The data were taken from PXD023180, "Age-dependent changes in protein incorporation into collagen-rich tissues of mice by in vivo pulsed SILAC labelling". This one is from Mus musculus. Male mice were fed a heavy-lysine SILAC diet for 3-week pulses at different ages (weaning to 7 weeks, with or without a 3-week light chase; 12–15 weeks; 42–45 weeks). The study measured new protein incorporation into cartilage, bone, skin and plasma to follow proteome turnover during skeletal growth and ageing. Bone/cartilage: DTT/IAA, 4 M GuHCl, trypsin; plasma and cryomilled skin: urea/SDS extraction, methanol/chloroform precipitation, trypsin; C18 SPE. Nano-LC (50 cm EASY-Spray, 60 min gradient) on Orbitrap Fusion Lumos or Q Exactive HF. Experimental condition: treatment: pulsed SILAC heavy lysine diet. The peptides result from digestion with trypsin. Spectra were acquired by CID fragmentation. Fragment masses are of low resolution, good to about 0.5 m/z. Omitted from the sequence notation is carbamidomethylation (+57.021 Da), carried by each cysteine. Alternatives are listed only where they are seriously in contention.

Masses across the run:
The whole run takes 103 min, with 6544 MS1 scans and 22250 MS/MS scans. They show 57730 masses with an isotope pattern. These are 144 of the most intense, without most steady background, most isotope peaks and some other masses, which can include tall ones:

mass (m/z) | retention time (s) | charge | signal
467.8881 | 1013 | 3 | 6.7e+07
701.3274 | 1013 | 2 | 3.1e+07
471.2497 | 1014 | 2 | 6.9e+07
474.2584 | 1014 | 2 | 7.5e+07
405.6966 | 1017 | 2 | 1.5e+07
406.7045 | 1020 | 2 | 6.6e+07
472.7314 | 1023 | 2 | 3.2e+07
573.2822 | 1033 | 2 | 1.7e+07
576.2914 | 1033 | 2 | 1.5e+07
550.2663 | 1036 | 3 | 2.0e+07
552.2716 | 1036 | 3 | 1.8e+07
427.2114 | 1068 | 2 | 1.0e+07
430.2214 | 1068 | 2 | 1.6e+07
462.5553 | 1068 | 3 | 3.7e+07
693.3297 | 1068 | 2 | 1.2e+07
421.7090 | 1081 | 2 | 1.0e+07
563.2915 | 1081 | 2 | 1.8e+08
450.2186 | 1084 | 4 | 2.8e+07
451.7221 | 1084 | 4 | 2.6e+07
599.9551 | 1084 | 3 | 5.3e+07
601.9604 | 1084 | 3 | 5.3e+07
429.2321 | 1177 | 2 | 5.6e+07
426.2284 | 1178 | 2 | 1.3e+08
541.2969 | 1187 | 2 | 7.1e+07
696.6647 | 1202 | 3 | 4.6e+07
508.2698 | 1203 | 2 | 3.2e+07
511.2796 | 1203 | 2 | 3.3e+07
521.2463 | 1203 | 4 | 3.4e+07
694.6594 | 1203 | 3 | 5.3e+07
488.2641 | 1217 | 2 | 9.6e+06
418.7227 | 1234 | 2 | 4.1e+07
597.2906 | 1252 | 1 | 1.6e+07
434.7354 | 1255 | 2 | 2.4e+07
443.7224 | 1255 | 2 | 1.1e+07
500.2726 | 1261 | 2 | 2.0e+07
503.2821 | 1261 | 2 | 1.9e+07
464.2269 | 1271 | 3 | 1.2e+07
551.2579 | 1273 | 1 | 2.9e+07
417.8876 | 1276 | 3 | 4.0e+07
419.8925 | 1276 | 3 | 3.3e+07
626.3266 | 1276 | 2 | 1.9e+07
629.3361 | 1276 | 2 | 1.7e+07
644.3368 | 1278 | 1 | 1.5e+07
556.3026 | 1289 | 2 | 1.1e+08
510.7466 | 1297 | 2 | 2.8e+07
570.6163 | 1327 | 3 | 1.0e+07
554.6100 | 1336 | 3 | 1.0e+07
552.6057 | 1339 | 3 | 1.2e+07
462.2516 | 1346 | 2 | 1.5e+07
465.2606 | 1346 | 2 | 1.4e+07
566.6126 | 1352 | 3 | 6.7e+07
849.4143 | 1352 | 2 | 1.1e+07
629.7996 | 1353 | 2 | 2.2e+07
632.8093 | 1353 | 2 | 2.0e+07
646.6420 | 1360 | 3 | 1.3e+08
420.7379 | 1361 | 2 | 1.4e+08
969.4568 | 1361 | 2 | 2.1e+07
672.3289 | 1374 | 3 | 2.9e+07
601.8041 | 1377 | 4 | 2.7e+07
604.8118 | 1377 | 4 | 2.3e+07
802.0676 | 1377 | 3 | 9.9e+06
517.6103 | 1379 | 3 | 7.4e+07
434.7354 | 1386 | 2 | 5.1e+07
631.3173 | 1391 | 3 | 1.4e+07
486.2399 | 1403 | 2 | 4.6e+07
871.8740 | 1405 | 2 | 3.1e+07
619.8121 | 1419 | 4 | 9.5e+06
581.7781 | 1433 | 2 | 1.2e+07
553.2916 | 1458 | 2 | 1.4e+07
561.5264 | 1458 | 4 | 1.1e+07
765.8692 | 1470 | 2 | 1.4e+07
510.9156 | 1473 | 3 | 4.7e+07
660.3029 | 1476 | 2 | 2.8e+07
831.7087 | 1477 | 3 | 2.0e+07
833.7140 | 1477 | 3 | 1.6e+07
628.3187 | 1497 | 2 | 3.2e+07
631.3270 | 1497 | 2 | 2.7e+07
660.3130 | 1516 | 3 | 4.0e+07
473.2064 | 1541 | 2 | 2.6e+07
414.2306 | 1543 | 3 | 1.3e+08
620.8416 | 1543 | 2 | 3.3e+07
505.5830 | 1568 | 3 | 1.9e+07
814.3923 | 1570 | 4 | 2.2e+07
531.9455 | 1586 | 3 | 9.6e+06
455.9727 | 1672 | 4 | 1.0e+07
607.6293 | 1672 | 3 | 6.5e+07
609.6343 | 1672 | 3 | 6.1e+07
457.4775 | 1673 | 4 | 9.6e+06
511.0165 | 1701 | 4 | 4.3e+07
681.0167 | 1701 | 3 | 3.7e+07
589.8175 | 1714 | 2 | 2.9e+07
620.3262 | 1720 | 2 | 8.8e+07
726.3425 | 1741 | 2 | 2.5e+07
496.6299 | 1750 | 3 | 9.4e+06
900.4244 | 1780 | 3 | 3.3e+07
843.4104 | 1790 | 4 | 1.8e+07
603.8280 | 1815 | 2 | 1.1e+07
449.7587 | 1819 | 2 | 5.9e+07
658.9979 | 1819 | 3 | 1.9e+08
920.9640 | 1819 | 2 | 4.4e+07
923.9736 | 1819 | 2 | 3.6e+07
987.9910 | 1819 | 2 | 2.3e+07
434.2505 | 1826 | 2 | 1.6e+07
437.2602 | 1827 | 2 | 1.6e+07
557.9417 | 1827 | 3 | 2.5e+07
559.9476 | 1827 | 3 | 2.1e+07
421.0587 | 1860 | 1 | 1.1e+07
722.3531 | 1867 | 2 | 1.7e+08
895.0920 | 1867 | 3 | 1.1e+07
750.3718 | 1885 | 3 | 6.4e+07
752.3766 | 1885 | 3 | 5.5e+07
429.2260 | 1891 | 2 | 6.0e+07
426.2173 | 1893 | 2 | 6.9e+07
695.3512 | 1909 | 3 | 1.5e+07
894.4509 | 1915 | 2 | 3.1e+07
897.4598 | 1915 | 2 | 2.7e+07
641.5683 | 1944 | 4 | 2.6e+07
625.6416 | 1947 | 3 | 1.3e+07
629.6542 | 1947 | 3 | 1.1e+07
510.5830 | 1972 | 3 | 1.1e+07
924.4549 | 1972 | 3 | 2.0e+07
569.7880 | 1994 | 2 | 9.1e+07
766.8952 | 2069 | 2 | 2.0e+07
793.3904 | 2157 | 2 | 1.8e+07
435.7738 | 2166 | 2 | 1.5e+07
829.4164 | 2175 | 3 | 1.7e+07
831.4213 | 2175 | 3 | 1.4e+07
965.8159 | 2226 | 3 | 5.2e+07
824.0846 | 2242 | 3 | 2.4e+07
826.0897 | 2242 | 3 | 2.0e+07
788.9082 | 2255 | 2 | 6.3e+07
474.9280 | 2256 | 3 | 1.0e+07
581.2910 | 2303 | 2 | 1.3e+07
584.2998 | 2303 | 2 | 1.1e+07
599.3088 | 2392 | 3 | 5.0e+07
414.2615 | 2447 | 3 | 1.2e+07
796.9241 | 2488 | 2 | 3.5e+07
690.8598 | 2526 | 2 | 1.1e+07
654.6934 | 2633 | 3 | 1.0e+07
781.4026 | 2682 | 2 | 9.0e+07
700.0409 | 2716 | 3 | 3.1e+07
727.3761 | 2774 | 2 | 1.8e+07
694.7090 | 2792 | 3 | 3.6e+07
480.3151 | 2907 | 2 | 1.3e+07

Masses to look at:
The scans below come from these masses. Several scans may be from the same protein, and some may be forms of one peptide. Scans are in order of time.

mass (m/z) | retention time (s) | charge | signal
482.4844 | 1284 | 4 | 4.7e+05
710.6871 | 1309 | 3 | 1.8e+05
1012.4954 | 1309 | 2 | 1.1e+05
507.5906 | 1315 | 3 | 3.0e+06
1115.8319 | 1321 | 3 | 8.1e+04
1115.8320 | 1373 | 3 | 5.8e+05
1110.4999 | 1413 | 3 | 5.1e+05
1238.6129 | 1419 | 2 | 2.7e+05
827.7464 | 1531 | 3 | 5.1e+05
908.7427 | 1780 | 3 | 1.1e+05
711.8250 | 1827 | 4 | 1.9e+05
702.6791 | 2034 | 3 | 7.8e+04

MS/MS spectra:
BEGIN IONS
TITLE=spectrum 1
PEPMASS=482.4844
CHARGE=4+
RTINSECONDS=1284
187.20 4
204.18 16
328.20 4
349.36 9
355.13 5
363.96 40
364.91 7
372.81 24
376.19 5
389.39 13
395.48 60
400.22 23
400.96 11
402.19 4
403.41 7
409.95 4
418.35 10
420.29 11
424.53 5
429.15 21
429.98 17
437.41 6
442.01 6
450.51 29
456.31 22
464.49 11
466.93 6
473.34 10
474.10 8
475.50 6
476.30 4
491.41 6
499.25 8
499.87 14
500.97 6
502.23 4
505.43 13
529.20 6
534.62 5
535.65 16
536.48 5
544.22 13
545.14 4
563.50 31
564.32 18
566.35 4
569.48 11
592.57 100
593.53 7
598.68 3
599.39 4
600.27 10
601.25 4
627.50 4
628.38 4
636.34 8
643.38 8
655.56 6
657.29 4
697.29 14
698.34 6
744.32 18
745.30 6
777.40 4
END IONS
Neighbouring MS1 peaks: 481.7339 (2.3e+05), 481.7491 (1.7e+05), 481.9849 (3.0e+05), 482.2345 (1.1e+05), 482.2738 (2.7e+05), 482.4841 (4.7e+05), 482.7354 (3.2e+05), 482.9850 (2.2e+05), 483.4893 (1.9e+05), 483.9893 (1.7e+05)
Annotated peaks:
* 204.18 = y2
* 372.81 = b8++
* 395.48 = y12+++
* 400.22 = b4
* 429.15 = b9++
* 505.43 = y5 or b11-H2O++
* 535.65 = y11++
* 592.57 = y12++
* 599.39 = b13++
* 600.27 = b6
* 601.25 = b6 iso1
* 657.29 = b7
* 744.32 = b8
* 745.30 = b8 iso1
Rank 1: GERGEAGSP[Oxidation]GIP[Oxidation]GPKGEDGK 0.65 / GERGEAGSP[Oxidation]GIPGP[Oxidation]KGEDGK 0.05
These differ only in where the modification sits.
Source protein: Collagen alpha-1(III) chain (Col3a1, P08121), if the peptide is right

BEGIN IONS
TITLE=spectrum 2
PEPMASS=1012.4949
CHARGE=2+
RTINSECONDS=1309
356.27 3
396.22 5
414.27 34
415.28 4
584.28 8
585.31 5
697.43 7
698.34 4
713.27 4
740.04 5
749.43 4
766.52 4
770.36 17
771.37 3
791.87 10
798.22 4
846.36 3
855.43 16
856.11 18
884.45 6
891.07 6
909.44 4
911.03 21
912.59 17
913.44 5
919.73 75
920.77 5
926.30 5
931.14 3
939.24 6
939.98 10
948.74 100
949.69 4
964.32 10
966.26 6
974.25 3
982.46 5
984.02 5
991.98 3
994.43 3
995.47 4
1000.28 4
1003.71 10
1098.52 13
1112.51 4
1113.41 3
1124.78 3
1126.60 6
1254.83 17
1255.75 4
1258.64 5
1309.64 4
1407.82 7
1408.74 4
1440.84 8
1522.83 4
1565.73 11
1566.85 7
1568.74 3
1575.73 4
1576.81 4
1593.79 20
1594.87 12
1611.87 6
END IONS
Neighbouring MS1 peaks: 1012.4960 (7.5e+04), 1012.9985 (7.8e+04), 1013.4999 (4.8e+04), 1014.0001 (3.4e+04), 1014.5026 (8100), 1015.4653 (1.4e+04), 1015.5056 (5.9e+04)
Annotated peaks:
* 396.22 = y4-H2O
* 414.27 = y4
* 415.28 = y4 iso1
* 697.43 = y7
* 766.52 = y8-H2O
* 770.36 = b8
* 771.37 = b8 iso1
* 909.44 = b9-NH3
* 912.59 = y10
* 913.44 = y10 iso1
* 919.73 = y19++
* 926.30 = b9
* 984.02 = y20++
* 1003.71 = precursor-H2O++
* 1098.52 = y12
* 1112.51 = b11
* 1113.41 = b11 iso1
* 1254.83 = y13
* 1255.75 = y13 iso1
* 1309.64 = b14-H2O
* 1440.84 = y15
* 1593.79 = b17-NH3
* 1594.87 = b17-NH3 iso1
Rank 1: GEP[Oxidation]GARGERGEAGSP[Oxidation]GIP[Oxidation]GPK 0.65
Source protein: Collagen alpha-1(III) chain (Col3a1, P08121), if the peptide is right

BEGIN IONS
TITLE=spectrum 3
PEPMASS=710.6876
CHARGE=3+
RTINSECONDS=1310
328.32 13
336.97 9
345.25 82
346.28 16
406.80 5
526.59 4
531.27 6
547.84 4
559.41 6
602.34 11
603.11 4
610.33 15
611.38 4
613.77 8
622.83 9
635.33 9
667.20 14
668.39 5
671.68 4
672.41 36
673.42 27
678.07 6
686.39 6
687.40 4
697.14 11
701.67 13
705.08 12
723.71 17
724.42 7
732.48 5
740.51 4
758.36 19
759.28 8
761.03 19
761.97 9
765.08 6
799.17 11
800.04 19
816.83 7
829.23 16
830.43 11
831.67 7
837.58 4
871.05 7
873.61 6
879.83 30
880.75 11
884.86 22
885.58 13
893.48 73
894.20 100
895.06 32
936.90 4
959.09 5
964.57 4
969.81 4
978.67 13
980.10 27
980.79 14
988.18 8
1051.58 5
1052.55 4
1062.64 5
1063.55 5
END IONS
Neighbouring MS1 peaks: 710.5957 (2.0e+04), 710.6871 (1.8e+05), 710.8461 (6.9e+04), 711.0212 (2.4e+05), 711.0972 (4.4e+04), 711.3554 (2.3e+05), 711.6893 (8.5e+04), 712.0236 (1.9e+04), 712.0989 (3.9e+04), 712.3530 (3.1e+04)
Annotated peaks:
* 345.25 = y3
* 531.27 = y5
* 602.34 = y6
* 610.33 = b6
* 611.38 = b6 iso1
* 667.20 = b7
* 668.39 = b7 iso1
* 705.08 = precursor-H2O+++
* 724.42 = b8
* 732.48 = y16++
* 758.36 = y8
* 759.28 = y8 iso1
* 761.03 = y17++
* 765.08 = b17++
* 829.23 = b19++
* 893.48 = b20++
* 978.67 = b22++
* 1051.58 = y11-NH3
* 1062.64 = b12
Rank 1: GPP[Oxidation]GERGGP[Oxidation]GPAGPRGVAGEP[Oxidation]GR 0.65 / GP[Oxidation]PGERGGP[Oxidation]GPAGPRGVAGEP[Oxidation]GR 0.05
These differ only in where the modification sits.
Source protein: Collagen alpha-1(III) chain (Col3a1, P08121), if the peptide is right

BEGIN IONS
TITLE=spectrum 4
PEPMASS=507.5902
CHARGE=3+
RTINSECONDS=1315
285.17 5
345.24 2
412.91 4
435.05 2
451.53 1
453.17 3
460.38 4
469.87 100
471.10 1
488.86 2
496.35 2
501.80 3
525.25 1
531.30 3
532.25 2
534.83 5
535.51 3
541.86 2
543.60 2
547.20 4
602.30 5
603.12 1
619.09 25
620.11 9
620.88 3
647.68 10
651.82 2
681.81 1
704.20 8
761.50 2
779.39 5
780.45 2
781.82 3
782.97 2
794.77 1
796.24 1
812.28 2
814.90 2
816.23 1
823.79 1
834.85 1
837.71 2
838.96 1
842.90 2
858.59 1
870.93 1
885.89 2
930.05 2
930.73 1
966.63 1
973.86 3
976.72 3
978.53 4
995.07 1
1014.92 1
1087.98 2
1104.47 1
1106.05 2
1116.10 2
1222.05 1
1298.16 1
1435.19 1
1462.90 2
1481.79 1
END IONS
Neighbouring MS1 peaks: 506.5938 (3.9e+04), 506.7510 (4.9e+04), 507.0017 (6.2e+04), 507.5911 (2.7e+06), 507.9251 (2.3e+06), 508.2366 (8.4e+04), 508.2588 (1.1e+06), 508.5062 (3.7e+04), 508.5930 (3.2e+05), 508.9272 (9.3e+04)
Annotated peaks:
* 285.17 = b4
* 345.24 = y3
* 412.91 = y13+++
* 453.17 = b6
* 460.38 = b11++
* 469.87 = y15+++
* 501.80 = precursor-H2O+++
* 531.30 = y5
* 534.83 = y11++
* 602.30 = y6
* 603.12 = y6 iso1
* 619.09 = y13++
* 647.68 = y14++
* 704.20 = y15++
Rank 1: GGP[Oxidation]GPAGPRGVAGEP[Oxidation]GR 0.40
Source protein: Collagen alpha-1(III) chain (Col3a1, P08121), if the peptide is right

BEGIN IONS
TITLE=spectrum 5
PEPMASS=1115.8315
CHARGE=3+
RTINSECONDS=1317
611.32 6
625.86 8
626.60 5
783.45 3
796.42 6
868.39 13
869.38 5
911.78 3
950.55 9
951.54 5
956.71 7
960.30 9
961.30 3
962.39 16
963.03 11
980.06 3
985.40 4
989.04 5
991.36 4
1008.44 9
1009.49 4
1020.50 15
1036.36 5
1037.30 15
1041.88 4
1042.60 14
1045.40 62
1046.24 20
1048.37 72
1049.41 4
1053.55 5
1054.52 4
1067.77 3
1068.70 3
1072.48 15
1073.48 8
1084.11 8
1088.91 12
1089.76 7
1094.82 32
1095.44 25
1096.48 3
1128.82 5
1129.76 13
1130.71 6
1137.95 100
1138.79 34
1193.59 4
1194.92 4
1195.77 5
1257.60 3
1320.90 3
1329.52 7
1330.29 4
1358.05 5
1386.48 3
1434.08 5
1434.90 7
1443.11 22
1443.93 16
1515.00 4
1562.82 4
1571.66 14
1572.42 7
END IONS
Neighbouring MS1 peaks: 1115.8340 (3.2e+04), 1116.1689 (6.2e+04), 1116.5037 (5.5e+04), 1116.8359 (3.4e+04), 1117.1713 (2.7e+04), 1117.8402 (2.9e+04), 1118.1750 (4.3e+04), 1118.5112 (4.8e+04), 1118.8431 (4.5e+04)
Annotated peaks:
* 625.86 = y13++
* 796.42 = y8
* 911.78 = y19++
* 950.55 = y10
* 951.54 = y10 iso1
* 960.30 = y20++
* 962.39 = y31+++
* 1045.40 = y22++
* 1072.48 = b12
* 1073.48 = b12 iso1
* 1137.95 = y24++
* 1257.60 = b14
* 1386.48 = y30++
* 1443.11 = y31++
* 1515.00 = y33++
* 1571.66 = y34++
Rank 1: GM[Oxidation]P[Oxidation]GSP[Oxidation]GGPGNDGKP[Oxidation]GPP[Oxidation]GSQGESGRPGP[Oxidation]P[Oxidation]GPSGPR 0.30
Source protein: Collagen alpha-1(III) chain (Col3a1, P08121), if the peptide is right

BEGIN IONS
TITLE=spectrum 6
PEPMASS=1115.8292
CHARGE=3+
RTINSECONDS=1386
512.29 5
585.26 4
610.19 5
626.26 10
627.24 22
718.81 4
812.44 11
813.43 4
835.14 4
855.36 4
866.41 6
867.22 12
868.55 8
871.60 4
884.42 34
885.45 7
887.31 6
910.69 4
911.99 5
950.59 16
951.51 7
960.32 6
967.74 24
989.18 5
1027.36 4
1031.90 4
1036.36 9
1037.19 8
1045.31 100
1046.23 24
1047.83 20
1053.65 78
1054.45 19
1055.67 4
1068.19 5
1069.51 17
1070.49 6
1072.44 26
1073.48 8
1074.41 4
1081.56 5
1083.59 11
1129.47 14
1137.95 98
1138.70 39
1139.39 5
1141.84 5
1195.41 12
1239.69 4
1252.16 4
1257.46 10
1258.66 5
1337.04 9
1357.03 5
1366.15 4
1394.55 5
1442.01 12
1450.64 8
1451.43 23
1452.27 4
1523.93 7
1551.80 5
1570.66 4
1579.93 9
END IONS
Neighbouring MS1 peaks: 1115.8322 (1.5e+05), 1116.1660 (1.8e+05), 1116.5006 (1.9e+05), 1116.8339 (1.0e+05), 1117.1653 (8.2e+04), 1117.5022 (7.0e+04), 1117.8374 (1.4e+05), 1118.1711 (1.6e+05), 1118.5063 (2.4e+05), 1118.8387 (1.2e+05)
Annotated peaks:
* 512.29 = y5-NH3
* 626.26 = y13++
* 950.59 = y10
* 951.51 = y10 iso1
* 967.74 = y31+++ or y20++
* 1036.36 = y22-H2O++ or y22-NH3++
* 1045.31 = y22++
* 1072.44 = b12
* 1073.48 = b12 iso1
* 1129.47 = b13
* 1137.95 = y24++
* 1195.41 = y25++
* 1252.16 = y26++
* 1257.46 = b14
* 1337.04 = y28++
* 1442.01 = y31-H2O++ or y31-NH3++
* 1450.64 = y31++
Rank 1: GMP[Oxidation]GSP[Oxidation]GGP[Oxidation]GNDGKPGP[Oxidation]P[Oxidation]GSQGESGRP[Oxidation]GPPGP[Oxidation]SGPR 0.15 / GM[Oxidation]PGSP[Oxidation]GGP[Oxidation]GNDGKPGP[Oxidation]P[Oxidation]GSQGESGRP[Oxidation]GPP[Oxidation]GPSGPR 0.15 / GM[Oxidation]PGSP[Oxidation]GGP[Oxidation]GNDGKP[Oxidation]GPP[Oxidation]GSQGESGRP[Oxidation]GPPGP[Oxidation]SGPR 0.05
These differ only in where the modification sits.
Source protein: Collagen alpha-1(III) chain (Col3a1, P08121), if the peptide is right

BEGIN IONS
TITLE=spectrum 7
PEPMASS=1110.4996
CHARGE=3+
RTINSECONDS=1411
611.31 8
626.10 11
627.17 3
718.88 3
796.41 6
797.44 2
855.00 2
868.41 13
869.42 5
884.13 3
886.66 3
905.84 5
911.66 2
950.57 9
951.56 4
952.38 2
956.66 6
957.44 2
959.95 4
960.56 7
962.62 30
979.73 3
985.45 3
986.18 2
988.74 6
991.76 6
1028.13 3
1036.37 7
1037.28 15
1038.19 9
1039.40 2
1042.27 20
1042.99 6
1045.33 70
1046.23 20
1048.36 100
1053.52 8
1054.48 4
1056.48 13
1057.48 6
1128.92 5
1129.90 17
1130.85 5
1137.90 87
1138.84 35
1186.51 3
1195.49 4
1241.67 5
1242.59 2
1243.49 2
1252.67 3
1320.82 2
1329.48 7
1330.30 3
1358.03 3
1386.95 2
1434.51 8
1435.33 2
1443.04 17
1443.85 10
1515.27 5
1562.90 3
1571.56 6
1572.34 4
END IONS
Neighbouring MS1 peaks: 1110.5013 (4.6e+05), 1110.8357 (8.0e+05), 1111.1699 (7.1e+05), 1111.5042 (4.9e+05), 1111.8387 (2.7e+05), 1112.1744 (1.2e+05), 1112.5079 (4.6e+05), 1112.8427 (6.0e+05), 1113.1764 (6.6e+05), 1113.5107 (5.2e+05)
Annotated peaks:
* 626.10 = y13++
* 796.41 = y8
* 797.44 = y8 iso1
* 855.00 = y18++
* 911.66 = y19++
* 950.57 = y10
* 951.56 = y10 iso1
* 959.95 = y20++
* 988.74 = y21++
* 1045.33 = y22++
* 1056.48 = b12
* 1057.48 = b12 iso1
* 1137.90 = y24++
* 1241.67 = b14
* 1242.59 = b14 iso1
* 1434.51 = y31++
Rank 1: GM[Oxidation]P[Oxidation]GSPGGPGNDGKP[Oxidation]GPP[Oxidation]GSQGESGRPGP[Oxidation]P[Oxidation]GPSGPR 0.25 / GMP[Oxidation]GSP[Oxidation]GGPGNDGKP[Oxidation]GP[Oxidation]PGSQGESGRPGP[Oxidation]P[Oxidation]GPSGPR 0.10
These differ only in where the modification sits.
Source protein: Collagen alpha-1(III) chain (Col3a1, P08121), if the peptide is right

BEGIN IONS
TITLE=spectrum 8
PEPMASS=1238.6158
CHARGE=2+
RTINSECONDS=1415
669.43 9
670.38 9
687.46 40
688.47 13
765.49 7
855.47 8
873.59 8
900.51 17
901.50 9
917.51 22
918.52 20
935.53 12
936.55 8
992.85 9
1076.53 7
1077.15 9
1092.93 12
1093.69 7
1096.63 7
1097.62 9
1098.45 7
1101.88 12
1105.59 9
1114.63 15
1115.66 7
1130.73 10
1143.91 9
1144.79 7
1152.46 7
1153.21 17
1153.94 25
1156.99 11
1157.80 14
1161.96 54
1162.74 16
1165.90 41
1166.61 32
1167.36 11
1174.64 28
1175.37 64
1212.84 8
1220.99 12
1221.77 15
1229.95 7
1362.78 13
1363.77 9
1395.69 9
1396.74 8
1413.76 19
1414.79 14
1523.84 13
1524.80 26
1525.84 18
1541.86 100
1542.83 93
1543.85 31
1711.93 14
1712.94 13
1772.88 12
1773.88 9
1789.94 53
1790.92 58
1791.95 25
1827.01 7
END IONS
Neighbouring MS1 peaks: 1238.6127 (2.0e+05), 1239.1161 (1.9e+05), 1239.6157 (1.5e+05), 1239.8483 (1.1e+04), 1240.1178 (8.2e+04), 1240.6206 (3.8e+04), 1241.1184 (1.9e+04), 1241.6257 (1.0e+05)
Annotated peaks:
* 669.43 = y7-H2O
* 687.46 = y7
* 688.47 = y7 iso1
* 765.49 = b9
* 855.47 = y9-H2O
* 873.59 = y9
* 917.51 = b11-H2O
* 935.53 = b11
* 936.55 = b11 iso1
* 992.85 = y21++
* 1076.53 = y23++
* 1096.63 = y12-H2O
* 1097.62 = y12-NH3
* 1098.45 = y12-NH3 iso1
* 1105.59 = b13
* 1114.63 = y12
* 1115.66 = y12 iso1
* 1161.96 = y25++
* 1165.90 = b26++
* 1229.95 = precursor-H2O++
* 1362.78 = b15
* 1363.77 = b15 iso1
* 1523.84 = y16-H2O
* 1524.80 = y16-NH3
* 1525.84 = y16-NH3 iso1
* 1541.86 = y16
* 1542.83 = y16 iso1
* 1711.93 = y18
* 1712.94 = y18 iso1
* 1772.88 = b20-NH3
* 1773.88 = b20-NH3 iso1
* 1789.94 = b20
* 1790.92 = b20 iso1
Rank 1: GPP[Oxidation]GPAGTNGIP[Oxidation]GTRGPSGEP[Oxidation]GKNGAK 0.35
Source protein: Collagen alpha-1(III) chain (Col3a1, P08121), if the peptide is right

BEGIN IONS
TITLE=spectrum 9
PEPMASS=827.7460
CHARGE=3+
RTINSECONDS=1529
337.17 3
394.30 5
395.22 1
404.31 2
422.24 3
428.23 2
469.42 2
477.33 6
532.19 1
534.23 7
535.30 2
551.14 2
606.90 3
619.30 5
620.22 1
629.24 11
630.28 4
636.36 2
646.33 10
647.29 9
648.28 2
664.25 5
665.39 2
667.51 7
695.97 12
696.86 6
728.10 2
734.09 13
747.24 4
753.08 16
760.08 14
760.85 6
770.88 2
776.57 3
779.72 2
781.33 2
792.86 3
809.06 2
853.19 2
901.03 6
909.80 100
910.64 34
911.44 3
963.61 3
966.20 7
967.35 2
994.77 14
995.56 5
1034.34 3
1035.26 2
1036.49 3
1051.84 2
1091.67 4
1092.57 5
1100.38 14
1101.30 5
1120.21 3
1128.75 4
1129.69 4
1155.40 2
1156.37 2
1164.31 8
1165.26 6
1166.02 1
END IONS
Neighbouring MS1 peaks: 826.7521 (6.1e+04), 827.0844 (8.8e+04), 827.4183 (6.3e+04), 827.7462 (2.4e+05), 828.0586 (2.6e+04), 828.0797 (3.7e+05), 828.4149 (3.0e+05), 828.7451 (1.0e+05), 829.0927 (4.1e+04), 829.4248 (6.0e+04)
Annotated peaks:
* 551.14 = b7
* 646.33 = b8-H2O
* 664.25 = b8
* 665.39 = b8 iso1
* 695.97 = y15++
* 734.09 = y23+++
* 753.08 = y24+++
* 760.08 = y16++
* 781.33 = y9
* 853.19 = y18++
* 909.80 = y19++
* 963.61 = b11
* 966.20 = y20++
* 994.77 = y21++
* 1100.38 = y23++
* 1128.75 = y24++
* 1164.31 = y25++
Rank 1: GPAGPNGIP[Oxidation]GEKGPP[Oxidation]GERGGP[Oxidation]GPAGPR 0.55
Source protein: Collagen alpha-1(III) chain (Col3a1, P08121), if the peptide is right

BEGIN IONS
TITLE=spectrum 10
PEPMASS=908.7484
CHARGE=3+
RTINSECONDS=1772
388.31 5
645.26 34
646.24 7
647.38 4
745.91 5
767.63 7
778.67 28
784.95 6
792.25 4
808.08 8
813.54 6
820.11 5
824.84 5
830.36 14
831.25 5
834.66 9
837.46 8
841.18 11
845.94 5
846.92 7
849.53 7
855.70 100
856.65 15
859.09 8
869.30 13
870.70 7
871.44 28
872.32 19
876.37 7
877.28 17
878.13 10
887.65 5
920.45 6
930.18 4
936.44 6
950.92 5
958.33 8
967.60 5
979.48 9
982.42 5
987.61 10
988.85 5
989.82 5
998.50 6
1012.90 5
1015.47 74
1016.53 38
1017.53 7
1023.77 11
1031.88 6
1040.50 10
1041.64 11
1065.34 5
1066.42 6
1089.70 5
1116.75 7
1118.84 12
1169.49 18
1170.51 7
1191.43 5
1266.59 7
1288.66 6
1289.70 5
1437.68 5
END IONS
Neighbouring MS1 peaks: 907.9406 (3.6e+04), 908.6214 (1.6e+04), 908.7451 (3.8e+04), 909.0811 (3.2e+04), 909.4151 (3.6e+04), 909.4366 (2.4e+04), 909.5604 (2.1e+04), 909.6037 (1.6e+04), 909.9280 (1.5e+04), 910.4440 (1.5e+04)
Annotated peaks:
* 388.31 = y4
* 645.26 = y7
* 646.24 = y7 iso1
* 767.63 = b17++
* 778.67 = y17++
* 792.25 = y8
* 830.36 = b9
* 831.25 = b9 iso1
* 849.53 = y9
* 855.70 = y19++
* 869.30 = b10-H2O
* 920.45 = y10
* 998.50 = b11-NH3
* 1015.47 = b11
* 1016.53 = b11 iso1
* 1169.49 = b13
* 1170.51 = b13 iso1
* 1266.59 = b14
* 1288.66 = y14
Rank 1: GNDGARGSDGQPGPP[Oxidation]GPP[Oxidation]GTAGFP[Oxidation]GSP[Oxidation]GAK 0.35
Source protein: Collagen alpha-1(III) chain (Col3a1, P08121), if the peptide is right

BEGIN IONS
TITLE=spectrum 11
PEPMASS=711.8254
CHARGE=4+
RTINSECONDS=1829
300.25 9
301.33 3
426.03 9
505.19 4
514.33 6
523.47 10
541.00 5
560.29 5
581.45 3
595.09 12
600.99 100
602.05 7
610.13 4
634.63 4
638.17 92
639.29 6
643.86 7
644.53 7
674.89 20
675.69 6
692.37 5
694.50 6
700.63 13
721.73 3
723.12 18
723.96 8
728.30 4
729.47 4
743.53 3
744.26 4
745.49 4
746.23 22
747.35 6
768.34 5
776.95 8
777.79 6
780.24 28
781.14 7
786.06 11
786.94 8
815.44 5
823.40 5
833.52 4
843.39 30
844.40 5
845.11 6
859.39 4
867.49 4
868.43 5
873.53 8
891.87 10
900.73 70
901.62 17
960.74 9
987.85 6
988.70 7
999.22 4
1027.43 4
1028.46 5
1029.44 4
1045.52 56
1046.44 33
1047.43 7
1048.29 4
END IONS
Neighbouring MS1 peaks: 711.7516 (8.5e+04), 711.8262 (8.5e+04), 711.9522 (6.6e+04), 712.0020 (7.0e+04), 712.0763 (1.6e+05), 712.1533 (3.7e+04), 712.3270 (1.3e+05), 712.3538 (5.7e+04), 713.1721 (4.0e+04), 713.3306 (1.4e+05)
Annotated peaks:
* 523.47 = b11++
* 600.99 = y19+++
* 700.63 = y22+++ or b15++
* 723.12 = y15++
* 728.30 = b8-H2O
* 746.23 = b8
* 747.35 = b8 iso1
* 780.24 = y16++
* 786.06 = b17++
* 815.44 = y17++
* 859.39 = b9
* 900.73 = y19++
* 1027.43 = b11-H2O
* 1045.52 = b11
* 1046.44 = b11 iso1
Rank 1: GEDGKDGSP[Oxidation]GEP[Oxidation]GANGLP[Oxidation]GAAGERGPSGFR 0.40
Source protein: Collagen alpha-1(III) chain (Col3a1, P08121), if the peptide is right

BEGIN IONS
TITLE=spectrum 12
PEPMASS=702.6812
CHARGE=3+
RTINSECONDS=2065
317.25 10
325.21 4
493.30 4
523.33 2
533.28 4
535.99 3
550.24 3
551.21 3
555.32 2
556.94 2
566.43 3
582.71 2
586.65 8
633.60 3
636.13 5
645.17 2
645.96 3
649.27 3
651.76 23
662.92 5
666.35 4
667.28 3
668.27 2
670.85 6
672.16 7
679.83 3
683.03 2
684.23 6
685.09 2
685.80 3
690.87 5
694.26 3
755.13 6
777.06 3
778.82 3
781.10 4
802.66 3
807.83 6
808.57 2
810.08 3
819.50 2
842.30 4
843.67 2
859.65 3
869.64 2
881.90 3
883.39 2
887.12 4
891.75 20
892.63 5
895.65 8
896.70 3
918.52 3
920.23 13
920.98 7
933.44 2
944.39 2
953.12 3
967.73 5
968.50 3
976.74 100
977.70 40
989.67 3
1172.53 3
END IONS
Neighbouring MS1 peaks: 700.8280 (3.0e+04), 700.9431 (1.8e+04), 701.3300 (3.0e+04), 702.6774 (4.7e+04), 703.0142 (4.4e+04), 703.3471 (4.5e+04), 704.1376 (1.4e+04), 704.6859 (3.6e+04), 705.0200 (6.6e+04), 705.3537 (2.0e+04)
Annotated peaks:
* 317.25 = y3
* 325.21 = b4
* 493.30 = b6
* 550.24 = b7
* 651.76 = y21+++
* 891.75 = y19++
* 920.23 = y20++
* 976.74 = y21++
Rank 1: GPP[Oxidation]GPAGTNGIP[Oxidation]GTRGPSGEP[Oxidation]GK 0.35
Source protein: Collagen alpha-1(III) chain (Col3a1, P08121), if the peptide is right

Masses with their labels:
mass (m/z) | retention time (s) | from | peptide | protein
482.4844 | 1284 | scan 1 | GERGEAGSP[Oxidation]GIP[Oxidation]GPKGEDGK (uncertain) | Col3a1, if the peptide is right
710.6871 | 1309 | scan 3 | GPP[Oxidation]GERGGP[Oxidation]GPAGPRGVAGEP[Oxidation]GR (uncertain) | Col3a1, if the peptide is right
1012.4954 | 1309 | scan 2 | GEP[Oxidation]GARGERGEAGSP[Oxidation]GIP[Oxidation]GPK (uncertain) | Col3a1, if the peptide is right
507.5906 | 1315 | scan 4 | GGP[Oxidation]GPAGPRGVAGEP[Oxidation]GR (only a guess) | Col3a1, if the peptide is right
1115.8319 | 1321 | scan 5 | GM[Oxidation]P[Oxidation]GSP[Oxidation]GGPGNDGKP[Oxidation]GPP[Oxidation]GSQGESGRPGP[Oxidation]P[Oxidation]GPSGPR (only a guess) | Col3a1, if the peptide is right
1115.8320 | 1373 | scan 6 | GMP[Oxidation]GSP[Oxidation]GGP[Oxidation]GNDGKPGP[Oxidation]P[Oxidation]GSQGESGRP[Oxidation]GPPGP[Oxidation]SGPR (only a guess) | Col3a1, if the peptide is right
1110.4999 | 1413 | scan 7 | GM[Oxidation]P[Oxidation]GSPGGPGNDGKP[Oxidation]GPP[Oxidation]GSQGESGRPGP[Oxidation]P[Oxidation]GPSGPR (only a guess) | Col3a1, if the peptide is right
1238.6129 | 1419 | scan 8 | GPP[Oxidation]GPAGTNGIP[Oxidation]GTRGPSGEP[Oxidation]GKNGAK (only a guess) | Col3a1, if the peptide is right
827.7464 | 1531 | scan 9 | GPAGPNGIP[Oxidation]GEKGPP[Oxidation]GERGGP[Oxidation]GPAGPR (uncertain) | Col3a1, if the peptide is right
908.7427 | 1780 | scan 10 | GNDGARGSDGQPGPP[Oxidation]GPP[Oxidation]GTAGFP[Oxidation]GSP[Oxidation]GAK (only a guess) | Col3a1, if the peptide is right
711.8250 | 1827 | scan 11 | GEDGKDGSP[Oxidation]GEP[Oxidation]GANGLP[Oxidation]GAAGERGPSGFR (only a guess) | Col3a1, if the peptide is right
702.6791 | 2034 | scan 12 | GPP[Oxidation]GPAGTNGIP[Oxidation]GTRGPSGEP[Oxidation]GK (only a guess) | Col3a1, if the peptide is right